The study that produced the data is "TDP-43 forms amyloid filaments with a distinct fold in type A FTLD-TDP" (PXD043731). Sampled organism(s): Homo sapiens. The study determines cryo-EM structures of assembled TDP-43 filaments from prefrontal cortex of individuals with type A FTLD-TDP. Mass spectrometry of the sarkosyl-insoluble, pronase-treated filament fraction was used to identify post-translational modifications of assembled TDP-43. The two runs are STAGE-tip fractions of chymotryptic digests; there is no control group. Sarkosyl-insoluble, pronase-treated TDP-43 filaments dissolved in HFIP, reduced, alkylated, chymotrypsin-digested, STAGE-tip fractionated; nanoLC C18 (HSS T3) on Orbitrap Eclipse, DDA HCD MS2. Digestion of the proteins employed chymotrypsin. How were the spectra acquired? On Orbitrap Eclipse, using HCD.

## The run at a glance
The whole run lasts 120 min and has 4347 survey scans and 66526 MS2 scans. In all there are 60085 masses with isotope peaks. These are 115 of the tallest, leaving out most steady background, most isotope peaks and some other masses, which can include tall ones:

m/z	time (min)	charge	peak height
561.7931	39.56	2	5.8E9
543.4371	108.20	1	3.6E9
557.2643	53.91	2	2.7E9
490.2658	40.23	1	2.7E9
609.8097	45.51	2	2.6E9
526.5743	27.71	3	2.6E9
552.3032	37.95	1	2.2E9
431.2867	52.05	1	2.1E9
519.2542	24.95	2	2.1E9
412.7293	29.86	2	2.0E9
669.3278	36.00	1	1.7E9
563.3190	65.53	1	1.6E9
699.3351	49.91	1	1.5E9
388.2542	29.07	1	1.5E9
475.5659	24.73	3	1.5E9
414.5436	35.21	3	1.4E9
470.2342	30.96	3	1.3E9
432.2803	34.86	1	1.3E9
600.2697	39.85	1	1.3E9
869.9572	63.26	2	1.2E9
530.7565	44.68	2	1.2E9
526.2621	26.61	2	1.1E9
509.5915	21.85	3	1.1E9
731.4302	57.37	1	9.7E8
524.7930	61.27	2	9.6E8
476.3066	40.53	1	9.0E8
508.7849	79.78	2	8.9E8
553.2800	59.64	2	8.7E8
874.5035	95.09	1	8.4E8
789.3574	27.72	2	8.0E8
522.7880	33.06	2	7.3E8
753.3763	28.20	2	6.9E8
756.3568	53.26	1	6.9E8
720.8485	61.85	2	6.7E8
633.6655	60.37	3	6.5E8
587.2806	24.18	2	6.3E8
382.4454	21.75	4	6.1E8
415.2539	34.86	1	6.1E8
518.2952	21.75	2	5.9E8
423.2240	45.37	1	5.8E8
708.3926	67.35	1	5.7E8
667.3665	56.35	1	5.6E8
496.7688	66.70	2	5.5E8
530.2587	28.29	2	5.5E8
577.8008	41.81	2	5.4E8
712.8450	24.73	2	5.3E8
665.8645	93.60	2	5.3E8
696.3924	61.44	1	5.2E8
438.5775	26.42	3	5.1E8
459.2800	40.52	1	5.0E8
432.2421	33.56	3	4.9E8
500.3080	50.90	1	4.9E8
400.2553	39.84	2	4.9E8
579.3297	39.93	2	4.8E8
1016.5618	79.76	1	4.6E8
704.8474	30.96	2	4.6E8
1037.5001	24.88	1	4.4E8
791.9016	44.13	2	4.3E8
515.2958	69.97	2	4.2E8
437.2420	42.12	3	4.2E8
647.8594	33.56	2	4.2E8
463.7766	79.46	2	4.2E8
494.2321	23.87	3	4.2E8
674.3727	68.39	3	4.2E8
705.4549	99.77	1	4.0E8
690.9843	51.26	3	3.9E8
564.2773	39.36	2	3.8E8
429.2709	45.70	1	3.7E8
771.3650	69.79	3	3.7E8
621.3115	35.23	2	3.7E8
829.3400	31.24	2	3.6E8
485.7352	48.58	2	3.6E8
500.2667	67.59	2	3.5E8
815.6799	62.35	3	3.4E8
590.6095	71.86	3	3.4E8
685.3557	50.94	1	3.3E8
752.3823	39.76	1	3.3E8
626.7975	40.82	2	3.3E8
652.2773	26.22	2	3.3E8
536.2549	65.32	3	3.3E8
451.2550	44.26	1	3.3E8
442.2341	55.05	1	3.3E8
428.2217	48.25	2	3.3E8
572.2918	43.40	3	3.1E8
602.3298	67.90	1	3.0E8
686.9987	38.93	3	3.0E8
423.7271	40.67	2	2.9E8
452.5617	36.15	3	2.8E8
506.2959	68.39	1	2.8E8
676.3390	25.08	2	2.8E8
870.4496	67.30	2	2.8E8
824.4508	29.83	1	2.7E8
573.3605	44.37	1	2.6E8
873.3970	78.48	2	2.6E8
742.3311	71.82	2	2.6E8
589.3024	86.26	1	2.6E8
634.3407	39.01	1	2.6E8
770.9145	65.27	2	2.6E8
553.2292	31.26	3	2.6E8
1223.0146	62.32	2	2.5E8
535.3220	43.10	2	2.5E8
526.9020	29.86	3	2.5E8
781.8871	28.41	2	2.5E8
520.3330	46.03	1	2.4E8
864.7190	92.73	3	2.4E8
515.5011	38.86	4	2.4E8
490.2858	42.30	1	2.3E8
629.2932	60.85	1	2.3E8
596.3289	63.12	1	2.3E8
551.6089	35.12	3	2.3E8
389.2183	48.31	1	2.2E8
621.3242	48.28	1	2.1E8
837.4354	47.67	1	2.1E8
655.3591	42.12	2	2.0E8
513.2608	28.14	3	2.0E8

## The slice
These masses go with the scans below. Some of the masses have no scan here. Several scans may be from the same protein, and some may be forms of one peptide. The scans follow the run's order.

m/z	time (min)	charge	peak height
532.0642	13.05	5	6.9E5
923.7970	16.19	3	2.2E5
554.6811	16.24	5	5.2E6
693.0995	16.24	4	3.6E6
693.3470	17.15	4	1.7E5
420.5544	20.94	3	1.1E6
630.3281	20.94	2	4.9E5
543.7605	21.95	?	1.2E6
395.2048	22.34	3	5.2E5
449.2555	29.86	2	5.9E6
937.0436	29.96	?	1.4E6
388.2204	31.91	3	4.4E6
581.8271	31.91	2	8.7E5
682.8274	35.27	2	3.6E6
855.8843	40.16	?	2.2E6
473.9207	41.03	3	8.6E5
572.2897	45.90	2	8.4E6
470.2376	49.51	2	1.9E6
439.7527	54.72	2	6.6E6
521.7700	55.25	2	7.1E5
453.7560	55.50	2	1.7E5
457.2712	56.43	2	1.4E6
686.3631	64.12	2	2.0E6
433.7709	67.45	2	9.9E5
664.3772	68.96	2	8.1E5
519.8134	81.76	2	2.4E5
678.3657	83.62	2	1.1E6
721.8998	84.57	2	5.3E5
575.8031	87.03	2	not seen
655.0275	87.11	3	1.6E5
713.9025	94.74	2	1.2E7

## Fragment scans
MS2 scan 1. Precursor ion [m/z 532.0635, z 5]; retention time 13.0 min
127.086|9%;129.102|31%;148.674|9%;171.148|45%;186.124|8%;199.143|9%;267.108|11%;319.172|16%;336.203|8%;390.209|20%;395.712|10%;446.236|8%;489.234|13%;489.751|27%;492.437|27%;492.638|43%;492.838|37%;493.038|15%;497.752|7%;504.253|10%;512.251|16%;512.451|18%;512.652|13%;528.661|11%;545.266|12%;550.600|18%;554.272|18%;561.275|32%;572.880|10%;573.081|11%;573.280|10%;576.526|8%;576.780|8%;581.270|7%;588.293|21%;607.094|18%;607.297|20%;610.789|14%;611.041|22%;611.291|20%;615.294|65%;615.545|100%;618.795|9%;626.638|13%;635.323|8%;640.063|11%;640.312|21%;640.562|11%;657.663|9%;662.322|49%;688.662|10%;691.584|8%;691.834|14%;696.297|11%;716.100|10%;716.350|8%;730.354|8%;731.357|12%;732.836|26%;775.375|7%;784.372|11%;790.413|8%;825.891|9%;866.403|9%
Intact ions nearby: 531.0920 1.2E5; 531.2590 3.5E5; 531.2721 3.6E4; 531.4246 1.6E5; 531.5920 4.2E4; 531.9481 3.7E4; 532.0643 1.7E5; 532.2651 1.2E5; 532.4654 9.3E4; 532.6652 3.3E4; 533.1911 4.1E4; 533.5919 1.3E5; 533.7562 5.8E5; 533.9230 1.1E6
What each peak is: 171.148 [a2], 199.143 [b2], 319.172 [y3], 336.203 [b3], 390.209 [y4], 395.712 [y8^2], 446.236 [y9^2], 489.751 [y10^2], 492.437 [y24^5], 492.638 [y24^5 13C], 492.838 [y24^5 13C2], 493.038 [y24^5 13C3], 504.253 [y5], 512.251 [y25^5], 512.451 [y25^5 13C], 512.652 [y25^5 13C2], 528.661 [prec-NH3^5], 545.266 [y11-H2O^2], 550.600 [y17^3], 554.272 [y11^2], 561.275 [y6], 588.293 [y18^3], 618.795 [y12^2], 626.638 [y19^3], 662.322 [y7], 688.662 [y21^3], 731.357 [y22^3], 732.836 [y15^2], 790.413 [y8]
Proposed peptide: VVHEKADDLGKGGNEESTKTGNAGSR
How sure: firm
Lower-ranked matches: nothing close

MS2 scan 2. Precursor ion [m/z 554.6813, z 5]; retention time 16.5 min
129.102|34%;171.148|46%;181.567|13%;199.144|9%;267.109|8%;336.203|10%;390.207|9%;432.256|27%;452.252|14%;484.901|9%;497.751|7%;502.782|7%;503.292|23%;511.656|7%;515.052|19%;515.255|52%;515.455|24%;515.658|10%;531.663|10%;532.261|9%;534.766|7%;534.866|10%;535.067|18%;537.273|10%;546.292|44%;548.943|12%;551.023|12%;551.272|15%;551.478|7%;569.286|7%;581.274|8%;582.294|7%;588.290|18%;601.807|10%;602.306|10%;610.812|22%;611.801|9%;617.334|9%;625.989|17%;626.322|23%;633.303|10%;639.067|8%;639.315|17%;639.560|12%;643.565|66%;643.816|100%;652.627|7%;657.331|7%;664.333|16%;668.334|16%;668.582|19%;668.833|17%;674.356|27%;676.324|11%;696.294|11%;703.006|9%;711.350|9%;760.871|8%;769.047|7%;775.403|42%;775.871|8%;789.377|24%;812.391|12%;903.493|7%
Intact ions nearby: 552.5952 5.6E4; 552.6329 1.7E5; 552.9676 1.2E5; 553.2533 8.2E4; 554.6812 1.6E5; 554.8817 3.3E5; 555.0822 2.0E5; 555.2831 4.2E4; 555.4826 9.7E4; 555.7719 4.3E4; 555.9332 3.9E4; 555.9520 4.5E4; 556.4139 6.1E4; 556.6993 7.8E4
Compared with scan 1, the neutral mass is about 113.09 Da heavier. Shared peaks include that scan's b2 and b3. Moved by the same mass: that scan's y3 to 432.256 (y4 here), y4 to 503.292 (y5 here), y5 to 617.334 (y6 here), y6 to 674.356 (y7 here), y7 to 775.403 (y8 here).
What each peak is: 171.148 [a2], 199.144 [b2], 336.203 [b3], 390.207 [b7^2], 432.256 [y4], 452.252 [y9^2], 502.782 [y10^2], 503.292 [y5], 515.052 [y25^5], 515.255 [y25^5 13C], 515.455 [y25^5 13C2], 515.658 [y25^5 13C3], 534.866 [y26^5], 535.067 [y26^5 13C], 546.292 [y11^2], 551.272 [prec-NH3^5], 551.478 [prec-NH3^5 13C], 569.286 [y17^3], 588.290 [y18^3], 601.807 [y12-H2O^2], 602.306 [y12-NH3^2], 610.812 [y12^2], 617.334 [y6], 625.989 [y19^3], 626.322 [y19^3 13C], 657.331 [y7-NH3], 664.333 [y20^3], 674.356 [y7], 760.871 [y15^2], 769.047 [y23^3], 775.403 [y8], 789.377 [y16^2], 903.493 [y9]
Proposed peptide: VVHEKADDLGKGGNEESTKTGNAGSRL
How sure: firm
Lower-ranked matches: nothing close

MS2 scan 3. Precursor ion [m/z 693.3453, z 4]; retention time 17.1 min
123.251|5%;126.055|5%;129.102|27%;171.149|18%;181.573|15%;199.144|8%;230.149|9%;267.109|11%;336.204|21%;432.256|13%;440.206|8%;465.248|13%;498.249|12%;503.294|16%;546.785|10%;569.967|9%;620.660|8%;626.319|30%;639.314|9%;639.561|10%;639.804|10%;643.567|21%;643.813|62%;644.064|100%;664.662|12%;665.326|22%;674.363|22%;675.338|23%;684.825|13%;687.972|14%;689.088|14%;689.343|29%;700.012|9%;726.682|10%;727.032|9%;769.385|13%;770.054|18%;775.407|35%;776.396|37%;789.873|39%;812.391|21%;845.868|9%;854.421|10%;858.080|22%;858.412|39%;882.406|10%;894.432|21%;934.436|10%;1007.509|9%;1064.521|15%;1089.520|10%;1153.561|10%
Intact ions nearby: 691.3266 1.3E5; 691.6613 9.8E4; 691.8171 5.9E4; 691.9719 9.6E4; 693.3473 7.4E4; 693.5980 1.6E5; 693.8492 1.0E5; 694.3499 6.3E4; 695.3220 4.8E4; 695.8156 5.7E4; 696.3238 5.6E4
Against scan 2, this peptide measures about 0.98 Da heavier. Recurring here: scan 2's b2, b3, y4, y5, y7 and y8. Moved by the same mass, divided by the ion's charge: scan 2's y16^2 to 789.873, y19^3 to 626.319, y20^3 to 664.662, y23^3 to 769.385.
What each peak is: 171.149 [a2], 199.144 [b2], 230.149 [internal-TK], 267.109 [internal-HE], 336.204 [b3], 432.256 [y4], 465.248 [b4], 503.294 [y5], 626.319 [y19^3], 643.813 [y25^4], 644.064 [y25^4 13C], 664.662 [y20^3], 674.363 [y7], 675.338 [y13^2], 689.088 [prec-NH3^4], 689.343 [prec-NH3^4 13C], 726.682 [y22^3], 769.385 [y23^3], 775.407 [y8], 789.873 [y16^2], 812.391 [y24^3], 858.080 [y25^3], 858.412 [y25^3 13C], 894.432 [b8], 934.436 [b18^2], 1007.509 [b9], 1089.520 [y22^2], 1153.561 [y23^2]
Proposed peptide: VVHEKADDLGKGGN[Deamidated]EESTKTGNAGSRL
How sure: fair
Lower-ranked matches: VVHEKADDLGKGGNEESTKTGN[Deamidated]AGSRL, speculative
The fragments leave the site open.

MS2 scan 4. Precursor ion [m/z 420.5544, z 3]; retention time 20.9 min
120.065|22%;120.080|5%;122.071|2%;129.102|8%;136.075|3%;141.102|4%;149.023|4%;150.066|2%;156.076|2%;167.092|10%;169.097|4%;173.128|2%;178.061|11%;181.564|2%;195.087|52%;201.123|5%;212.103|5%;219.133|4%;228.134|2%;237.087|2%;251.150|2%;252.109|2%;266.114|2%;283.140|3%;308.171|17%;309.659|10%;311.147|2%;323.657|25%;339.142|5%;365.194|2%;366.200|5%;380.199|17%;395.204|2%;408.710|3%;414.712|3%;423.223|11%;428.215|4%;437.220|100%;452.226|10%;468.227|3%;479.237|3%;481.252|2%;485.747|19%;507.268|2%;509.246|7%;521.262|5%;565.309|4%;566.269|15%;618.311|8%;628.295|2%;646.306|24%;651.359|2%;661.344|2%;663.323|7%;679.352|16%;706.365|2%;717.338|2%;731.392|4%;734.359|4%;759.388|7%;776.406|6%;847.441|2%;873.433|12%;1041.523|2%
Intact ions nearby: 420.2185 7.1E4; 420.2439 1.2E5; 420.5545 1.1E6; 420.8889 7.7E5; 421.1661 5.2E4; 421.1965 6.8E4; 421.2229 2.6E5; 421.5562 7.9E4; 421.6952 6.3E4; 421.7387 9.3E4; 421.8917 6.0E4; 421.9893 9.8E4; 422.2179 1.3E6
What each peak is: 120.065 [y1], 141.102 [internal-PA-CO], 167.092 [a2], 169.097 [internal-PA], 195.087 [b2], 201.123 [y2-H2O], 212.103 [internal-NP], 219.133 [y2], 228.134 [internal-IN], 251.150 [internal-HI], 252.109 [internal-GGH], 283.140 [internal-NPA], 308.171 [b3], 323.657 [b7^2], 339.142 [internal-SGGH], 365.194 [internal-HIN], 380.199 [b8^2], 395.204 [b4], 428.215 [b9-H2O^2], 437.220 [b9^2], 452.226 [b5], 481.252 [a6], 485.747 [b10^2], 509.246 [b6], 521.262 [b11^2], 618.311 [a7], 628.295 [b7-H2O], 646.306 [b7], 731.392 [a8], 759.388 [b8], 847.441 [y9-H2O], 873.433 [b9], 1041.523 [b11]
Proposed peptide: GHISGGHINPAVT
How sure: firm
Lower-ranked matches: nothing close

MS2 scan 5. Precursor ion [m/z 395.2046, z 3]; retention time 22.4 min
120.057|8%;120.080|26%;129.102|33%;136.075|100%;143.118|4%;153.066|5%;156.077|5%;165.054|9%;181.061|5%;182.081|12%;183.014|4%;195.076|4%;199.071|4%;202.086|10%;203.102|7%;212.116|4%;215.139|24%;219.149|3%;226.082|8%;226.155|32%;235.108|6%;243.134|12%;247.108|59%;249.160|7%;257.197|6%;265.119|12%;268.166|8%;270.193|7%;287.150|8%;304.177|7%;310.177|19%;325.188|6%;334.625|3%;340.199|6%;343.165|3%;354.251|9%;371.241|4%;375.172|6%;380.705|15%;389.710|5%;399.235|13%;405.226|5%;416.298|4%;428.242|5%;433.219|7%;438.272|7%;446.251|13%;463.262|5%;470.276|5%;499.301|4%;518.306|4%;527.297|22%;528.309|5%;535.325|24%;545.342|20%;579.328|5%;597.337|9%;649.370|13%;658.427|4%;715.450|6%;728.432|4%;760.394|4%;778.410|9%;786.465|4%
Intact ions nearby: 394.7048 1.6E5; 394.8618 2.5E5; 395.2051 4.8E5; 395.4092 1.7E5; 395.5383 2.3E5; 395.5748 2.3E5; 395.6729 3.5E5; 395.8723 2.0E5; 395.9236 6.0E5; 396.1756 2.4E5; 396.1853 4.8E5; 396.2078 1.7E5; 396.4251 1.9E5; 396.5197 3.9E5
What each peak is: 136.075 [imm(Y)], 182.081 [y1], 265.119 [a2], 268.166 [y4^2], 310.177 [y2], 325.188 [y5^2], 340.199 [internal-NPK], 354.251 [internal-PKK], 380.705 [y6-H2O^2], 389.710 [y6^2], 438.272 [y3], 446.251 [y7^2], 535.325 [y4], 649.370 [y5], 760.394 [y6-H2O], 778.410 [y6]
Proposed peptide: EYLENPKKY
How sure: firm
Lower-ranked matches: nothing close

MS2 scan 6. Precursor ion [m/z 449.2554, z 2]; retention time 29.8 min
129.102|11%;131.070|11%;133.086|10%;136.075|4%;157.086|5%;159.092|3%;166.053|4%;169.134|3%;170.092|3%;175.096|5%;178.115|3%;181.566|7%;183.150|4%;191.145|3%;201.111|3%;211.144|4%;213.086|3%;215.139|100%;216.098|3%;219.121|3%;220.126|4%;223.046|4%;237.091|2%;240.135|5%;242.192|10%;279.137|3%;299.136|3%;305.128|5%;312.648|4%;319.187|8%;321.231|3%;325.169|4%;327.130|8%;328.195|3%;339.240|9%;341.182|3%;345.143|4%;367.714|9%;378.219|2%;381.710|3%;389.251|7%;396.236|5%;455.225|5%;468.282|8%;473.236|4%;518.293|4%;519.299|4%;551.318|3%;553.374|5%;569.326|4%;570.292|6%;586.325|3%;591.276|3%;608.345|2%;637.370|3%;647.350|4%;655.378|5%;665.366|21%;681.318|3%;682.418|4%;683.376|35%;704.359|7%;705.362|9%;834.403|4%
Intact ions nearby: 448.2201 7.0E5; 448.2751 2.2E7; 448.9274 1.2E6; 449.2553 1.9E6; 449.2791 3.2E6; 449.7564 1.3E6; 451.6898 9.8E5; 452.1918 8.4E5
What each peak is: 183.150 [internal-PL-CO], 211.144 [internal-PL], 215.139 [y2], 216.098 [b3], 327.130 [b4-H2O], 339.240 [internal-KPL], 345.143 [b4], 381.710 [b8-H2O^2], 455.225 [b5-H2O], 468.282 [internal-EKPL], 473.236 [b5], 553.374 [y5], 570.292 [b6], 655.378 [a7], 665.366 [b7-H2O], 682.418 [y6], 683.376 [b7]
Proposed peptide: GGTEKPLPV
How sure: firm
Lower-ranked matches: nothing close

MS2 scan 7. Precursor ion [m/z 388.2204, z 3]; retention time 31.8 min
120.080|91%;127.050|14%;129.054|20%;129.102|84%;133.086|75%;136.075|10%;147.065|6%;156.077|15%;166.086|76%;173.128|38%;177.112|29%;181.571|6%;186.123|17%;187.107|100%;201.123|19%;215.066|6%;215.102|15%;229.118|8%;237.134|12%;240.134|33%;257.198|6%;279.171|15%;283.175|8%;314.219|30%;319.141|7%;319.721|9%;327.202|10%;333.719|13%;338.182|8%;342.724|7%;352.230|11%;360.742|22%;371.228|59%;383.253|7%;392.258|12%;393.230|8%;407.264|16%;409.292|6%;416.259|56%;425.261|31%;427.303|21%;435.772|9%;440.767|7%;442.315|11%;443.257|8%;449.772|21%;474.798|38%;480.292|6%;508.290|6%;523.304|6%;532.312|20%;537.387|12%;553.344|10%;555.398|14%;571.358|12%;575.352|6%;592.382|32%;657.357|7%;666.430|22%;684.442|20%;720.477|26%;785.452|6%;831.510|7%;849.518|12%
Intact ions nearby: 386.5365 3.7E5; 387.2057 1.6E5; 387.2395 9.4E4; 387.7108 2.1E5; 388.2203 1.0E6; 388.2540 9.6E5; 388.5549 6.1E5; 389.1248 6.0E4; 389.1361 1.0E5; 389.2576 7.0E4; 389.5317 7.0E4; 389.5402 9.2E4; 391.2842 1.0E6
What each peak is: 120.080 [imm(F)], 166.086 [y1], 215.066 [b2], 279.171 [y2], 314.219 [internal-KGK], 352.230 [y6-NH3^2], 360.742 [y6^2], 407.264 [y3], 416.259 [y7-H2O^2], 425.261 [y7^2], 427.303 [internal-GKKI], 442.315 [internal-KGKK], 474.798 [y8^2], 523.304 [y9-H2O^2], 532.312 [y9^2], 575.352 [y5-NH3], 592.382 [y5], 720.477 [y6], 831.510 [y7-H2O], 849.518 [y7]
Proposed peptide: [Acetyl]-GDVEKGKKIF
How sure: firm
Lower-ranked matches: nothing close

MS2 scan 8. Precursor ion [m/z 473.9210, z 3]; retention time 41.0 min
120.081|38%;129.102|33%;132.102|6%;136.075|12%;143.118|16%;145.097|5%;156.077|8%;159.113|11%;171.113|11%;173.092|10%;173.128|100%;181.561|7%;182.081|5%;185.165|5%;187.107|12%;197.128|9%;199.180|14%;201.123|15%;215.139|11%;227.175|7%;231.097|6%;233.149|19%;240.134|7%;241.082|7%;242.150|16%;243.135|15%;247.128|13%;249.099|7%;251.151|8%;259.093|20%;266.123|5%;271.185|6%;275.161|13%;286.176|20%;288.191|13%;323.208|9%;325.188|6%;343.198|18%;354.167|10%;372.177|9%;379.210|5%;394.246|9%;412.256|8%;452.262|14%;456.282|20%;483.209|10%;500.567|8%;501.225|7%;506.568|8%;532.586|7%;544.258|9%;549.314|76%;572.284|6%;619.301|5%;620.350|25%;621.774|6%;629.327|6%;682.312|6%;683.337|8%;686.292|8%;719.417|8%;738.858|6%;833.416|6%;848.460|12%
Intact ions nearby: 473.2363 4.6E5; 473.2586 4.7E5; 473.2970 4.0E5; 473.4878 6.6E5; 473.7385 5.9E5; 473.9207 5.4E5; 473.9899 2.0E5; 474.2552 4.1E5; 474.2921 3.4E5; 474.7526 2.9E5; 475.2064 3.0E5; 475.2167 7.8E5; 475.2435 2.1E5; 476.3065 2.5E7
What each peak is: 156.077 [y1], 173.128 [a2], 201.123 [b2], 275.161 [y5^2], 323.208 [internal-PPK], 354.167 [internal-IEE-H2O], 372.177 [internal-IEE], 394.246 [internal-APPK], 452.262 [y4], 549.314 [y5], 620.350 [y6], 719.417 [y7], 848.460 [y8]
Proposed peptide: SIEEIEVAPPKAH
How sure: firm
Lower-ranked matches: nothing close

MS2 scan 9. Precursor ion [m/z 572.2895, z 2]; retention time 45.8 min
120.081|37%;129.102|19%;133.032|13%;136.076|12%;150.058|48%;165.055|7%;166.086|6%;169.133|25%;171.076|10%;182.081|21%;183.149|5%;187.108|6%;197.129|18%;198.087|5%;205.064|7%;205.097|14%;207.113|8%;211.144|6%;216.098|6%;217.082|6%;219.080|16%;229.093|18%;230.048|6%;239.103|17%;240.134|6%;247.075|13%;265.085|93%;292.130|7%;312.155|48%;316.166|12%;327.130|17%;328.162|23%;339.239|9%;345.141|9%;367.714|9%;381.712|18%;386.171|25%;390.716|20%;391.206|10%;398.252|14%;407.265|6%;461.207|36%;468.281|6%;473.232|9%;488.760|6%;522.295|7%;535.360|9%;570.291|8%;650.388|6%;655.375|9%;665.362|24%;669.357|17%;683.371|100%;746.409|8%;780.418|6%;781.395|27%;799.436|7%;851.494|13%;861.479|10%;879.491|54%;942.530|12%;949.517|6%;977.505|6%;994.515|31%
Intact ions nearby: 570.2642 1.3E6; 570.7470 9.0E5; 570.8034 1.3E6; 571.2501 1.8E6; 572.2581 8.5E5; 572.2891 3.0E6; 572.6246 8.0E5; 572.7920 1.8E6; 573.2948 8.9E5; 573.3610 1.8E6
Compared with scan 6, the neutral mass is about 246.07 Da heavier. Shared peaks include that scan's b3, b4, b5, b6 and b7. Shifted by that mass: scan 6's y2 to 461.207 (y4 here), y5 to 799.436 (y7 here).
What each peak is: 150.058 [y1], 169.133 [internal-PV-CO], 183.149 [internal-PL-CO], 197.129 [internal-PV], 198.087 [b3-H2O], 211.144 [internal-PL], 216.098 [b3], 247.075 [y2-H2O], 265.085 [y2], 312.155 [internal-PVD], 327.130 [b4-H2O], 339.239 [internal-KPL], 345.141 [b4], 381.712 [b8-H2O^2], 390.716 [b8^2], 407.265 [internal-PLPV], 461.207 [y4], 468.281 [internal-EKPL], 473.232 [b5], 488.760 [b10-H2O^2], 522.295 [internal-PLPVD], 570.291 [b6], 655.375 [a7], 665.362 [b7-H2O], 683.371 [b7], 780.418 [b8], 799.436 [y7], 851.494 [a9], 861.479 [b9-H2O], 879.491 [b9], 994.515 [b10]
Proposed peptide: GGTEKPLPVDM
How sure: firm
Lower-ranked matches: nothing close

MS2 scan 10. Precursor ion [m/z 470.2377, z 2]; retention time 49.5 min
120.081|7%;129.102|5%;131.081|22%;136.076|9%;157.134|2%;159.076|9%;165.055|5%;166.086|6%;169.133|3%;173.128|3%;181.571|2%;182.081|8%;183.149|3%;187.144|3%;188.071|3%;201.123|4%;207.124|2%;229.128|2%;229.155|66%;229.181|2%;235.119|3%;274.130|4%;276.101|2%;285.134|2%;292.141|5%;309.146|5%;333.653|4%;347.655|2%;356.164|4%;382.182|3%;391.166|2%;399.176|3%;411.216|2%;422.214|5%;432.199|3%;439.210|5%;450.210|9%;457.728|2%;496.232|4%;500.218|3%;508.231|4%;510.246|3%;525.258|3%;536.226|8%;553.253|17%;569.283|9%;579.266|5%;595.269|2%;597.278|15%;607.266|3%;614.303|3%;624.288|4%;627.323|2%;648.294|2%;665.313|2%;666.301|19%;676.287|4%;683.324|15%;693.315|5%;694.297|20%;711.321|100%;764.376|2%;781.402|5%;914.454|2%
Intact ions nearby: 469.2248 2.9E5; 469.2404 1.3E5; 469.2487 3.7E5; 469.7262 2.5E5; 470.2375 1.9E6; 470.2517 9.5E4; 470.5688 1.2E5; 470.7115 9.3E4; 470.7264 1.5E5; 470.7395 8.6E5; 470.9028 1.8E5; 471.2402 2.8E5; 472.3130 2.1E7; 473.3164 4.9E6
What each peak is: 120.081 [imm(F)], 131.081 [a2], 159.076 [b2], 207.124 [internal-PH-CO], 229.155 [y2], 235.119 [internal-PH], 285.134 [internal-HF], 292.141 [internal-GPH], 356.164 [b7^2], 399.176 [internal-HFN], 422.214 [a5], 432.199 [b5-H2O], 439.210 [internal-GPHF], 450.210 [b5], 496.232 [internal-PHFN], 569.283 [a6], 579.266 [b6-H2O], 597.278 [b6], 627.323 [y5], 683.324 [a7], 693.315 [b7-H2O], 694.297 [b7-NH3], 711.321 [b7], 764.376 [y7-NH3], 781.402 [y7]
Proposed peptide: SAGPHFNPL
How sure: firm
Lower-ranked matches: nothing close

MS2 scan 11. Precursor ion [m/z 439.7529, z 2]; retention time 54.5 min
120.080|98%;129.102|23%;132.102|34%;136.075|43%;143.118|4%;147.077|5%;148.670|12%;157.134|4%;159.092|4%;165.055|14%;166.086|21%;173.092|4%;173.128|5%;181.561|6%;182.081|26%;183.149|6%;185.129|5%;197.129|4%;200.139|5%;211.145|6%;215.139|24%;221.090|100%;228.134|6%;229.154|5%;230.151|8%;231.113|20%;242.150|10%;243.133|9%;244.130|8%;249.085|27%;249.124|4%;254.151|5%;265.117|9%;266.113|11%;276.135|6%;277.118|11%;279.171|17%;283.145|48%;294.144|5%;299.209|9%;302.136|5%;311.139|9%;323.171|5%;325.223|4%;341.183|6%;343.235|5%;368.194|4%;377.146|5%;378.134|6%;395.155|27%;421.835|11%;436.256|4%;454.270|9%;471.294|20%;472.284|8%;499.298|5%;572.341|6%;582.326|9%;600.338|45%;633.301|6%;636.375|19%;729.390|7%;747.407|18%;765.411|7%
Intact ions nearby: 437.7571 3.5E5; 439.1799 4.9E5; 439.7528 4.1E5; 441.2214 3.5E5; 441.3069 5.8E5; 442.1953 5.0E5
What each peak is: 120.080 [imm(F)], 132.102 [y1], 230.151 [b2], 279.171 [y2], 325.223 [b3-H2O], 343.235 [b3], 454.270 [b4-NH3], 471.294 [b4], 572.341 [a5], 582.326 [b5-H2O], 600.338 [b5], 729.390 [b6-H2O], 747.407 [b6]
Proposed peptide: KTLQEFL
How sure: tentative
Lower-ranked matches: KAVTAEFL, tentative
More than one peptide fits the precursor and some of the fragments.

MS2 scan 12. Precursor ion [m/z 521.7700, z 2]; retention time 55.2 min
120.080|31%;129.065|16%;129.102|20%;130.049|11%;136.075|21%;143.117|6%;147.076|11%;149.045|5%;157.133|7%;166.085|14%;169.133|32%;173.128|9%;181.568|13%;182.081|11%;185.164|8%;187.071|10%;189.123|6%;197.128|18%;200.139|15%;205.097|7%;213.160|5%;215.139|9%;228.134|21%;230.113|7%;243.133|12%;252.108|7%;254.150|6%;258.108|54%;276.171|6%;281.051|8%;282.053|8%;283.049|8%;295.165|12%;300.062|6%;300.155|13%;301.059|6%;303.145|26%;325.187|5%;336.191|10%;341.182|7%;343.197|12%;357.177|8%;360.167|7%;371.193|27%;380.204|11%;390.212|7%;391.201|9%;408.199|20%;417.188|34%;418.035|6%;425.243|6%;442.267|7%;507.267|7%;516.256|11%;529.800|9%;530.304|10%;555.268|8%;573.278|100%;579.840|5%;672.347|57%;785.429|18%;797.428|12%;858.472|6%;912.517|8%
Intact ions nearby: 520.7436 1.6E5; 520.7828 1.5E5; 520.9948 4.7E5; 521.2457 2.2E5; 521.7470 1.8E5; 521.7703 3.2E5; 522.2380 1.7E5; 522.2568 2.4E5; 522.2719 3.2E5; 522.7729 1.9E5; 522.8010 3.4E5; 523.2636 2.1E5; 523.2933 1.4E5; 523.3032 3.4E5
What each peak is: 120.080 [imm(F)], 129.065 [b2], 166.085 [y1], 185.164 [internal-LV-CO], 187.071 [internal-GE], 213.160 [internal-LV], 215.139 [internal-EL-CO], 230.113 [a3], 243.133 [internal-EL], 252.108 [internal-GGH], 258.108 [b3], 300.155 [internal-GEL], 303.145 [y2], 343.197 [a4], 360.167 [y3], 371.193 [b4], 417.188 [y4], 516.256 [y5], 573.278 [y6], 672.347 [y7], 785.429 [y8]
Proposed peptide: AGELVGVGGHF
How sure: firm
Lower-ranked matches: nothing close

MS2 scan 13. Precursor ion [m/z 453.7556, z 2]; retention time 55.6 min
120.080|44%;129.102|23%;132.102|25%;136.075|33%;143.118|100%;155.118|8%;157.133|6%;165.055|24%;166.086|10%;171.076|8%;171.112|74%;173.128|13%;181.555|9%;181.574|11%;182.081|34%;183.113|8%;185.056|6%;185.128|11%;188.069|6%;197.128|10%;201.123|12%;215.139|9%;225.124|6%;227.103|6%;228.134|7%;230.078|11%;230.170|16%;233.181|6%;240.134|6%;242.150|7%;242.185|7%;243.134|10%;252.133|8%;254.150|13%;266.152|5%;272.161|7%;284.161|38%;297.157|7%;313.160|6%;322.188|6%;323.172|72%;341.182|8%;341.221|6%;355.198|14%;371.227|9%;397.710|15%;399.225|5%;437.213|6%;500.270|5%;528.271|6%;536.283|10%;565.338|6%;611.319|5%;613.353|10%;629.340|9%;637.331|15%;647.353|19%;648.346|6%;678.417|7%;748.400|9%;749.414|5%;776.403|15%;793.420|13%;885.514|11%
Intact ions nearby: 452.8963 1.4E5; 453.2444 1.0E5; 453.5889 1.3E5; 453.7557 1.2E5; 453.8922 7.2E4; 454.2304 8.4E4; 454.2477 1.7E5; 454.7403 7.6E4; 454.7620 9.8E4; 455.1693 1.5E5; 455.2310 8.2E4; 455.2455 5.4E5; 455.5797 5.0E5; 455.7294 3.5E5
What each peak is: 120.080 [imm(F)], 143.118 [a2], 166.086 [y1], 171.112 [b2], 242.185 [a3], 322.188 [y2], 371.227 [b4], 437.213 [y3], 536.283 [y4], 637.331 [y5], 776.403 [y7-NH3], 793.420 [y7]
Proposed peptide: LGVTVDRF
How sure: firm
Lower-ranked matches: nothing close

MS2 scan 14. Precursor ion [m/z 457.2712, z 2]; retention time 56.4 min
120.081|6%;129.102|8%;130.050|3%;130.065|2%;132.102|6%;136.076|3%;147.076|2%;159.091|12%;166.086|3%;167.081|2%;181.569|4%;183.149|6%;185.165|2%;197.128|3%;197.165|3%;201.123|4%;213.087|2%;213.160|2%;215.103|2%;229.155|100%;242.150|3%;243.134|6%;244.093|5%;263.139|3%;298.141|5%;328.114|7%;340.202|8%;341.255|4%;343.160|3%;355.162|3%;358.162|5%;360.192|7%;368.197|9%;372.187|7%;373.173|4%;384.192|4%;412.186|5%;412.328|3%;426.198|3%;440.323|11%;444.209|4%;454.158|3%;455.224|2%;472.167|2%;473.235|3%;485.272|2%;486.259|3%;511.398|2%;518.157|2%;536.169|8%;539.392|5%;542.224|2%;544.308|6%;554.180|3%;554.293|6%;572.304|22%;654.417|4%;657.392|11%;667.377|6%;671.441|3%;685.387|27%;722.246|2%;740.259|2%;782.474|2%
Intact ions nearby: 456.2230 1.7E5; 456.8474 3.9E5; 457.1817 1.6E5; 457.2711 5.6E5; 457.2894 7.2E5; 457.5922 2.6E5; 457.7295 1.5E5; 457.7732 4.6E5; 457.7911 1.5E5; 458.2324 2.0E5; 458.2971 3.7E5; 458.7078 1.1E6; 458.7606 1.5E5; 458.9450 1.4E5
What each peak is: 132.102 [y1], 185.165 [internal-VI-CO], 201.123 [internal-TV], 213.160 [internal-VI], 229.155 [y2], 244.093 [b2], 355.162 [b3-NH3], 372.187 [b3], 455.224 [b4-H2O], 473.235 [b4], 544.308 [a5], 554.293 [b5-H2O], 572.304 [b5], 657.392 [a6], 667.377 [b6-H2O], 685.387 [b6]
Proposed peptide: DQKTVIPI
How sure: tentative
Lower-ranked matches: KAGDTVIPL, tentative
More than one peptide fits the precursor and some of the fragments.

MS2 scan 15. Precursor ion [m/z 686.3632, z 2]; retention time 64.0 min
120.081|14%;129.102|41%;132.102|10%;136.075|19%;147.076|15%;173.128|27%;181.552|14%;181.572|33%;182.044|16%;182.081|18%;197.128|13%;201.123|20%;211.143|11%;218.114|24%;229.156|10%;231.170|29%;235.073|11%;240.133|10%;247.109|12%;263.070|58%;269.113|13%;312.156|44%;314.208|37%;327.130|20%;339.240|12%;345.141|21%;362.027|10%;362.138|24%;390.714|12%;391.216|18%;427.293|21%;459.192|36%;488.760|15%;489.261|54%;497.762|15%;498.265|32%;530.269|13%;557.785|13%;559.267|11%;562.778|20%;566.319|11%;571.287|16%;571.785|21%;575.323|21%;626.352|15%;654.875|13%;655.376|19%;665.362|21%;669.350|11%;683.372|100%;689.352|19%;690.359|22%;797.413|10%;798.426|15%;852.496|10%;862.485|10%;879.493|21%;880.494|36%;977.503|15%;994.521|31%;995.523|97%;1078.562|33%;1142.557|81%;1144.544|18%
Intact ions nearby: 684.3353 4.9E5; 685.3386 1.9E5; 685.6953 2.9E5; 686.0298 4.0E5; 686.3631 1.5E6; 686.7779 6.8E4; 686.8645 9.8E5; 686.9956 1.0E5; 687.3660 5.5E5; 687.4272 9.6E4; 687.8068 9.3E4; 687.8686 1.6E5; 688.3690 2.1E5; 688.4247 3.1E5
Relative to scan 9, this peptide measures about 228.15 Da heavier. Shared peaks include scan 9's b4, b7, b8^2, b9 and b10. Shifted by that mass: scan 9's y4 to 689.352 (y6 here).
What each peak is: 132.102 [y1], 231.170 [y2], 312.156 [internal-PVD], 314.208 [y3-CH4SO], 327.130 [b4-H2O], 339.240 [internal-KPL], 345.141 [b4], 362.138 [internal-VDM[Oxidation]], 390.714 [b8^2], 459.192 [internal-PVDM[Oxidation]], 488.760 [b10-H2O^2], 497.762 [b10^2], 571.287 [b11^2], 571.785 [b11^2 13C], 655.376 [a7], 665.362 [b7-H2O], 683.372 [b7], 689.352 [y6], 879.493 [b9], 977.503 [b10-NH3], 994.521 [b10]
Proposed peptide: GGTEKPLPVDM[Oxidation]VL
How sure: firm
Lower-ranked matches: nothing close

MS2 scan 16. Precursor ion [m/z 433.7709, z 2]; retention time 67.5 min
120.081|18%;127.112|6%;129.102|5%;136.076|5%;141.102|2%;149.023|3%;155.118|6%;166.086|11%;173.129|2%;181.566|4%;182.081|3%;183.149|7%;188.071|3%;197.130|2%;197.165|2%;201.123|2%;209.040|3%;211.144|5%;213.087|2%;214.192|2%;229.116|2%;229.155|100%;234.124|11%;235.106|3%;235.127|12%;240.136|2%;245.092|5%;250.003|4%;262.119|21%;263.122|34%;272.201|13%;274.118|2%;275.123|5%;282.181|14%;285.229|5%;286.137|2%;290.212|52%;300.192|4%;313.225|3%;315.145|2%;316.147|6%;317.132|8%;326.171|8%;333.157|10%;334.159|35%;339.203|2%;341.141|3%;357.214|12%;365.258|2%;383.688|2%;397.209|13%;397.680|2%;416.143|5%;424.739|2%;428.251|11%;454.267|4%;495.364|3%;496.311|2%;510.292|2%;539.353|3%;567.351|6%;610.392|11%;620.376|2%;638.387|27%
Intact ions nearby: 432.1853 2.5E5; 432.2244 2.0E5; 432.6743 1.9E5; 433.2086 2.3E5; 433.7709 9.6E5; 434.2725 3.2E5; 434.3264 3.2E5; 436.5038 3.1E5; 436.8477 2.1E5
What each peak is: 211.144 [y2-H2O], 214.192 [a2], 229.155 [y2], 282.181 [y3-H2O], 300.192 [y3], 326.171 [internal-IDP], 339.203 [b3-H2O], 357.214 [b3], 397.209 [internal-DPLA], 454.267 [b4], 539.353 [a5], 567.351 [b5], 610.392 [a6], 620.376 [b6-H2O], 638.387 [b6]
Proposed peptide: KIDPLAPL
How sure: firm
Lower-ranked matches: nothing close

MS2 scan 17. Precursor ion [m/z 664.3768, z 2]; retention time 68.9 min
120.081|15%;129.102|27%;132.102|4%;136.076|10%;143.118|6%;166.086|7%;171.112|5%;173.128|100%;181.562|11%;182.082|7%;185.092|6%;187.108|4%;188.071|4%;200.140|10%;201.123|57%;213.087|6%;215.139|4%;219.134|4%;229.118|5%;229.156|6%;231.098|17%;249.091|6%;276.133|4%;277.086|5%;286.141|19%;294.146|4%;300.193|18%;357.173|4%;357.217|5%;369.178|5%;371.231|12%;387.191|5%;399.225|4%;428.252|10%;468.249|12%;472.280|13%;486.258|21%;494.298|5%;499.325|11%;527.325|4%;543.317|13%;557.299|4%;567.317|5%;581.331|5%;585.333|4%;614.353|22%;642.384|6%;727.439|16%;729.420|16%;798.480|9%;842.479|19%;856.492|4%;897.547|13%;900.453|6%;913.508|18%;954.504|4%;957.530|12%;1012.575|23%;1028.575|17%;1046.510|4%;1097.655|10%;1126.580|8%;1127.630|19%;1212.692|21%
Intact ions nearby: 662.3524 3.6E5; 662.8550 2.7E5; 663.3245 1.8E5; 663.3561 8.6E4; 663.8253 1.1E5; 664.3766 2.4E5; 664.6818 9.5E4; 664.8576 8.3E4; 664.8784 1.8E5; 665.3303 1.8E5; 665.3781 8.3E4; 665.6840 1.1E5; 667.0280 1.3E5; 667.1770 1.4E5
What each peak is: 143.118 [internal-VA-CO], 171.112 [internal-VA], 173.128 [a2], 187.108 [internal-SV], 200.140 [internal-AK], 201.123 [b2], 213.087 [y2-H2O], 229.118 [internal-DI], 231.098 [y2], 286.141 [internal-VAD], 300.193 [b3], 357.217 [internal-KID], 371.231 [b4], 387.191 [internal-ADIS], 399.225 [internal-VADI], 428.252 [internal-AKID], 468.249 [b5-H2O], 472.280 [y4], 486.258 [b5], 543.317 [y5], 581.331 [b6-H2O], 642.384 [y6], 729.420 [y7], 856.492 [b9], 957.530 [y9], 1028.575 [y10], 1097.655 [b11], 1127.630 [y11], 1212.692 [b12]
Proposed peptide: TVVADISVAKIDP
How sure: firm
Lower-ranked matches: nothing close

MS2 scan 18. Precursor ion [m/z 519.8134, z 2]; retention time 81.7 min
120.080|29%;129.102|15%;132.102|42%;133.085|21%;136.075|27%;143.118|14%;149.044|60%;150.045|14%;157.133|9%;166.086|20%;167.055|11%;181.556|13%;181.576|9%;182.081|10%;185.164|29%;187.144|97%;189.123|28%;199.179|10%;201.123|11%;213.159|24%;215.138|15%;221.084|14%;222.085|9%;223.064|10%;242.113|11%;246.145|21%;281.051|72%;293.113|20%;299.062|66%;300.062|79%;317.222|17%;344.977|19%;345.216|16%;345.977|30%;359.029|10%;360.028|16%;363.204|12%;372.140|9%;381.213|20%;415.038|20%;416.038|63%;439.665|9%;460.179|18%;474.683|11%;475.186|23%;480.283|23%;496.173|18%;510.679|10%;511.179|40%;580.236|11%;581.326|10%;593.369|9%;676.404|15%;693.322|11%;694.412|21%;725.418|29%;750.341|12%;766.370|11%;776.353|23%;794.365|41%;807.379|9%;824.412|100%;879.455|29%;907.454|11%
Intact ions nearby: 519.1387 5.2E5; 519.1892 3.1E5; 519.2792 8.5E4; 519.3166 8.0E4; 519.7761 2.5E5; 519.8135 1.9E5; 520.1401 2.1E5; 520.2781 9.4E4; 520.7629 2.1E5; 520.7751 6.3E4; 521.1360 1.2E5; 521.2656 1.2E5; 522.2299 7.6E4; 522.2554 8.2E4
What each peak is: 132.102 [y1], 185.164 [a2], 189.123 [y2], 213.159 [b2], 246.145 [y3], 345.216 [y4], 676.404 [b7-H2O], 694.412 [b7], 725.418 [y8]
Proposed peptide: LVTPPSVVGGL
How sure: good
Lower-ranked matches: nothing close

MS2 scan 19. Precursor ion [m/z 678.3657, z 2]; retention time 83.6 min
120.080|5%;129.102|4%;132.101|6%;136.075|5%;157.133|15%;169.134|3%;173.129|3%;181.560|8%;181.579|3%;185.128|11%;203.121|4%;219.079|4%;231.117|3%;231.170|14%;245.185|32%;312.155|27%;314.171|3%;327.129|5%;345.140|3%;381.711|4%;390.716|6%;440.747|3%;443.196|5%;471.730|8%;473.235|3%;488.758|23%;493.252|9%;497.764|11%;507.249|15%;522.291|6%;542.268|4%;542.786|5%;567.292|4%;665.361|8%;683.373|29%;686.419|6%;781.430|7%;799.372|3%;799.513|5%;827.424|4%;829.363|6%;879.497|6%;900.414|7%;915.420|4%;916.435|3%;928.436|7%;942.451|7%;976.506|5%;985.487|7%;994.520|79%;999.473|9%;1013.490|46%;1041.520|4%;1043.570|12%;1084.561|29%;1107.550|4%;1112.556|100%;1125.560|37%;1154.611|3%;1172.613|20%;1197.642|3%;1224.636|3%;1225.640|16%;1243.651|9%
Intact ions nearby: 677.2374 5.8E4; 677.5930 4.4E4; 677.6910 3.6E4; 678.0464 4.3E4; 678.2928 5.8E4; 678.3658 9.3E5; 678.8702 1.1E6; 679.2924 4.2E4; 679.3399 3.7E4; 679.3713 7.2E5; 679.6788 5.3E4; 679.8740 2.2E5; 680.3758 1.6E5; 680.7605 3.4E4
Compared with scan 15, this peptide measures about 16.00 Da lighter. Shared peaks include that scan's b4, b7, b8^2, b9, b10, b10^2, y1 and y2.
What each peak is: 132.101 [y1], 231.170 [y2], 312.155 [internal-PVD], 327.129 [b4-H2O], 345.140 [b4], 381.711 [b8-H2O^2], 390.716 [b8^2], 443.196 [internal-PVDM], 473.235 [b5], 488.758 [b10-H2O^2], 497.764 [b10^2], 522.291 [internal-PLPVD], 665.361 [b7-H2O], 683.373 [b7], 879.497 [b9], 976.506 [b10-H2O], 994.520 [b10], 1107.550 [b11-H2O], 1125.560 [b11], 1224.636 [b12]
Proposed peptide: GGTEKPLPVDMVL
How sure: firm
Lower-ranked matches: nothing close

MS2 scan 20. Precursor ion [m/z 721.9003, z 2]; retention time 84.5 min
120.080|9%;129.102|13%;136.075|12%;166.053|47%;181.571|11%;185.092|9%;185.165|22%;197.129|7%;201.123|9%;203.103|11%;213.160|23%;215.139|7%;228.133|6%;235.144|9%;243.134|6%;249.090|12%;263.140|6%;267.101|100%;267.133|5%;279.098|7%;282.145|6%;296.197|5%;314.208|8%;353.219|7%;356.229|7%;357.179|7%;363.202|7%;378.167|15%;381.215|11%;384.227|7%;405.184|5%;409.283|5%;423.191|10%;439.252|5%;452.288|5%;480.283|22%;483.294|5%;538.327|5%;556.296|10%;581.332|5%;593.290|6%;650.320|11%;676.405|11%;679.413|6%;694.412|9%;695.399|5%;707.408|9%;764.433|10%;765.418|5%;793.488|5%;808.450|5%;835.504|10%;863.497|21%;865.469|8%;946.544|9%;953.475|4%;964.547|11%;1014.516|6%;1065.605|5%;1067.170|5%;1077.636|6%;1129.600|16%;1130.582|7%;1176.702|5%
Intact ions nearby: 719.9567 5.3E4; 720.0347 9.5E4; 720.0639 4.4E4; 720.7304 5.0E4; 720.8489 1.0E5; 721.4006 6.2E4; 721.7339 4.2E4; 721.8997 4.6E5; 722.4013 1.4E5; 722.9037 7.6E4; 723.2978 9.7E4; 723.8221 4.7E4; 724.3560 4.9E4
Against scan 18, this peptide measures about 404.17 Da heavier. Recurring here: that scan's b2 and b7. Shifted by that mass: that scan's y2 to 593.290 (y6 here), y3 to 650.320 (y7 here), y8 to 1129.600 (y12 here).
What each peak is: 166.053 [y1], 185.092 [internal-PS], 185.165 [a2], 201.123 [internal-VT], 203.103 [y2-CH4SO], 213.160 [b2], 228.133 [internal-GGL], 249.090 [y2-H2O], 267.101 [y2], 282.145 [internal-PPS], 296.197 [b3-H2O], 314.208 [b3], 381.215 [internal-PPSV], 405.184 [y4-H2O], 423.191 [y4], 480.283 [internal-PPSVV], 593.290 [y6], 650.320 [y7], 676.405 [b7-H2O], 694.412 [b7], 793.488 [b8], 1014.516 [y11-H2O], 1077.636 [b12], 1129.600 [y12], 1176.702 [b13]
Proposed peptide: LVTPPSVVGGLGVTM[Oxidation]
How sure: firm
Lower-ranked matches: nothing close

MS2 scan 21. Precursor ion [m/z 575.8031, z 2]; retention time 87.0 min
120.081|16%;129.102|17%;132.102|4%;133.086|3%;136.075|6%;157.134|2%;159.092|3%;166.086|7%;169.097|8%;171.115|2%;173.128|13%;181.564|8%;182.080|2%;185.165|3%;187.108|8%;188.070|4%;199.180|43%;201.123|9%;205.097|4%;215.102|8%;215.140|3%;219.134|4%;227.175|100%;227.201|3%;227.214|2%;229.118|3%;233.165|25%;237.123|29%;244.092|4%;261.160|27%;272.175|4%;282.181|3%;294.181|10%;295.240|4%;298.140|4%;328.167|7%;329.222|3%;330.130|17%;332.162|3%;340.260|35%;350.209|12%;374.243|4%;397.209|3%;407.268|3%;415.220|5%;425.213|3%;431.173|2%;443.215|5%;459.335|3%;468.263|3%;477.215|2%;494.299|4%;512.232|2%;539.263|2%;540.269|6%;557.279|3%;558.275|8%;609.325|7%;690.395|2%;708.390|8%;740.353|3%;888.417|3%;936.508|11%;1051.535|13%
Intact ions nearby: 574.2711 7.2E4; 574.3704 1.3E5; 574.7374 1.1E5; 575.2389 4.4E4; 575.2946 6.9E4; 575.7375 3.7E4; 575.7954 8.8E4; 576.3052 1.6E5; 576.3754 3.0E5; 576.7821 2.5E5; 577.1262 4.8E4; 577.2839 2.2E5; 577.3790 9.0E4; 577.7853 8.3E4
What each peak is: 120.081 [imm(F)], 166.086 [y1], 187.108 [a2], 215.102 [b2], 294.181 [y2], 330.130 [b3], 407.268 [y3], 415.220 [a4], 443.215 [b4], 494.299 [y4], 609.325 [y5], 708.390 [y6], 936.508 [y8], 1051.535 [y9]
Proposed peptide: VDDLVDSLKF
How sure: firm
Lower-ranked matches: nothing close

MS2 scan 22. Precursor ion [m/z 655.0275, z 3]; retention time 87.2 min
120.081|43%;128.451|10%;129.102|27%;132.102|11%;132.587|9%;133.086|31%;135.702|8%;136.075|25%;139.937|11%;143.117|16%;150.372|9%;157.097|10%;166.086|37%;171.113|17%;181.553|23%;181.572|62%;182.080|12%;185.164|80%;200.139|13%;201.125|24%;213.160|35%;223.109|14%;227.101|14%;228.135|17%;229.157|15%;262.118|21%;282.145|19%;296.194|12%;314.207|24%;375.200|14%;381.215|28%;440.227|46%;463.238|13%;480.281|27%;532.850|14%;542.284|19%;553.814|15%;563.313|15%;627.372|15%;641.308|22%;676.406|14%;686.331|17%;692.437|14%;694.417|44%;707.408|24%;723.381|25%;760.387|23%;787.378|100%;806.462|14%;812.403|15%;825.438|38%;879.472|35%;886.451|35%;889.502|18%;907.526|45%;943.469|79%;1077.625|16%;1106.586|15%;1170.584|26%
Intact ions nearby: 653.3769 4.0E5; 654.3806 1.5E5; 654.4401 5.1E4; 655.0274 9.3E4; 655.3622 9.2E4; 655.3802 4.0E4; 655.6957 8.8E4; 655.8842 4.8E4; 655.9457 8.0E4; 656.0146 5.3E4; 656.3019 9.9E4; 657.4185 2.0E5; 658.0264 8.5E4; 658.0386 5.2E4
Compared with scan 20, the neutral mass is about 520.27 Da heavier. Shared peaks include scan 20's b2, b3, b7 and b12. Shifted by that mass: that scan's y1 to 686.331 (y6 here), y2 to 787.378 (y7 here), y4 to 943.469 (y9 here), y7 to 1170.584 (y12 here).
What each peak is: 129.102 [internal-VG-CO], 132.102 [y1], 143.117 [internal-GL-CO], 157.097 [internal-VG], 171.113 [internal-GL], 185.164 [a2], 201.125 [internal-VT], 213.160 [b2], 228.135 [y2-H2O], 282.145 [internal-PPS], 296.194 [b3-H2O], 314.207 [b3], 381.215 [internal-PPSV], 440.227 [y4], 463.238 [y9-H2O^2], 480.281 [internal-PPSVV], 676.406 [b7-H2O], 686.331 [y6], 694.417 [b7], 723.381 [y7-CH4SO], 787.378 [y7], 825.438 [y17^2], 879.472 [y9-CH4SO], 886.451 [y8], 907.526 [b10], 943.469 [y9], 1077.625 [b12], 1170.584 [y12]
Proposed peptide: LVTPPSVVGGLGVTM[Oxidation]VHGNL
How sure: firm
Lower-ranked matches: nothing close

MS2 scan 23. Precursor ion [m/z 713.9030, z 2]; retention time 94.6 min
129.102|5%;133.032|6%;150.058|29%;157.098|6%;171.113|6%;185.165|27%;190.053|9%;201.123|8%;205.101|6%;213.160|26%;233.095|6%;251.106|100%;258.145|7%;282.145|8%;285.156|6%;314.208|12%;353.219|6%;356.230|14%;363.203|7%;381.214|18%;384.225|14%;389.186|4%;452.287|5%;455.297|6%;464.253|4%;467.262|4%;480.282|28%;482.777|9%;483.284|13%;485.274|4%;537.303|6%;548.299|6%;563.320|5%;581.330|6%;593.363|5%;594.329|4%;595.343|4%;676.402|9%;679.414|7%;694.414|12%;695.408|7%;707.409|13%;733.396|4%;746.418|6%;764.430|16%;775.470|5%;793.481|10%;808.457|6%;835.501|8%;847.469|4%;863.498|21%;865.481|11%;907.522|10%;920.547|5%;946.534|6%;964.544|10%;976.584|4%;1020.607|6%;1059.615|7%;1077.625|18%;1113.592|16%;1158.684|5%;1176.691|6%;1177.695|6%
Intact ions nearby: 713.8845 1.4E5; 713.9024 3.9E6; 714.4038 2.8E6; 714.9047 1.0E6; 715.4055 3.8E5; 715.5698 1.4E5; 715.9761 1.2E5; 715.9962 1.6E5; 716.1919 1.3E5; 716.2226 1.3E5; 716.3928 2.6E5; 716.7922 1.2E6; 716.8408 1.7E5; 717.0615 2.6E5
Relative to scan 20, the neutral mass is about 15.99 Da lighter. Recurring here: that scan's b2, b3, b7, b8, b12 and b13. Moved by the same mass: that scan's y1 to 150.058, y2 to 251.106, y12 to 1113.592.
What each peak is: 129.102 [internal-VG-CO], 150.058 [y1], 157.098 [internal-VG], 171.113 [internal-GL], 185.165 [a2], 201.123 [internal-VT], 213.160 [b2], 233.095 [y2-H2O], 251.106 [y2], 258.145 [internal-GVT], 282.145 [internal-PPS], 285.156 [internal-GGLG], 314.208 [b3], 381.214 [internal-PPSV], 389.186 [y4-H2O], 480.282 [internal-PPSVV], 537.303 [internal-PPSVVG], 595.343 [b6], 676.402 [b7-H2O], 694.414 [b7], 733.396 [y8], 775.470 [b8-H2O], 793.481 [b8], 907.522 [b10], 1020.607 [b11], 1059.615 [b12-H2O], 1077.625 [b12], 1113.592 [y12], 1158.684 [b13-H2O], 1176.691 [b13], 1177.695 [b13 13C]
Proposed peptide: LVTPPSVVGGLGVTM
How sure: firm
Lower-ranked matches: nothing close

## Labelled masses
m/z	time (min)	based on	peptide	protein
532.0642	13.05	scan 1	VVHEKADDLGKGGNEESTKTGNAGSR	SOD1
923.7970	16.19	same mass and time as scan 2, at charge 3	VVHEKADDLGKGGNEESTKTGNAGSRL	SOD1
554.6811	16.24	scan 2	VVHEKADDLGKGGNEESTKTGNAGSRL	SOD1
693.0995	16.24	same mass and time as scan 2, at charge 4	VVHEKADDLGKGGNEESTKTGNAGSRL	SOD1
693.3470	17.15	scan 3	VVHEKADDLGKGGN[Deamidated]EESTKTGNAGSRL (site uncertain)	SOD1
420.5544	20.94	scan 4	GHISGGHINPAVT	AQP4
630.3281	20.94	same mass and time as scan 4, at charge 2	GHISGGHINPAVT	AQP4
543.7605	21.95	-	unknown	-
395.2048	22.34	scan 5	EYLENPKKY	CYCS
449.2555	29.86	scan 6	GGTEKPLPV	AQP4
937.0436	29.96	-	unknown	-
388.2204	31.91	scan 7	[Acetyl]-GDVEKGKKIF	CYCS
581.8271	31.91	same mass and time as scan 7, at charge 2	[Acetyl]-GDVEKGKKIF	CYCS
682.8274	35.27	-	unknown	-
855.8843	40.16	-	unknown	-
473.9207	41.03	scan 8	SIEEIEVAPPKAH	ADH5
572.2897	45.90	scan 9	GGTEKPLPVDM	AQP4
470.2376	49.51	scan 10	SAGPHFNPL	SOD1
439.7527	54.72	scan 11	KTLQEFL (only a guess)	-
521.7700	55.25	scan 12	AGELVGVGGHF	SLC22A17
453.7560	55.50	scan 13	LGVTVDRF	SLC22A17
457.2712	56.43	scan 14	DQKTVIPI (uncertain)	-
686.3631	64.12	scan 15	GGTEKPLPVDM[Oxidation]VL	AQP4
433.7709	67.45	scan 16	KIDPLAPL	ADH5
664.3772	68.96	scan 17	TVVADISVAKIDP	ADH5
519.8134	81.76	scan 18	LVTPPSVVGGL	AQP4
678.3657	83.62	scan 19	GGTEKPLPVDMVL	AQP4
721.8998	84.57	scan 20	LVTPPSVVGGLGVTM[Oxidation]	AQP4
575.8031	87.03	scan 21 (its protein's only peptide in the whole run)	VDDLVDSLKF	RTN4 (rests on one peptide)
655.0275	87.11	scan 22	LVTPPSVVGGLGVTM[Oxidation]VHGNL	AQP4
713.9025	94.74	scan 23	LVTPPSVVGGLGVTM	AQP4

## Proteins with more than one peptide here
- Scans 1, 2, 3 and 10: 3 peptides of Superoxide dismutase [Cu-Zn] (SOD1, P00441). These scans cover residues 60-68 and 119-145 of its 154 residues.
- Scans 4, 6, 9, 15, 18, 19, 20, 22 and 23: 7 peptides of Aquaporin-4 (AQP4, P55087). These scans cover residues 60-72, 89-101 and 135-154 of its 323 residues.
- Scans 5 and 7: 2 peptides of Cytochrome c (CYCS, P99999). These scans cover residues 2-11 and 67-75 of its 105 residues.
- Scans 8, 16 and 17: 3 peptides of Alcohol dehydrogenase class-3 (ADH5, P11766). These scans cover residues 21-33 and 150-166 of its 374 residues.
- Scans 12 and 13: 2 peptides of Solute carrier family 22 member 17 (SLC22A17, Q8WUG5). These scans cover residues 302-312 and 466-473 of its 649 residues.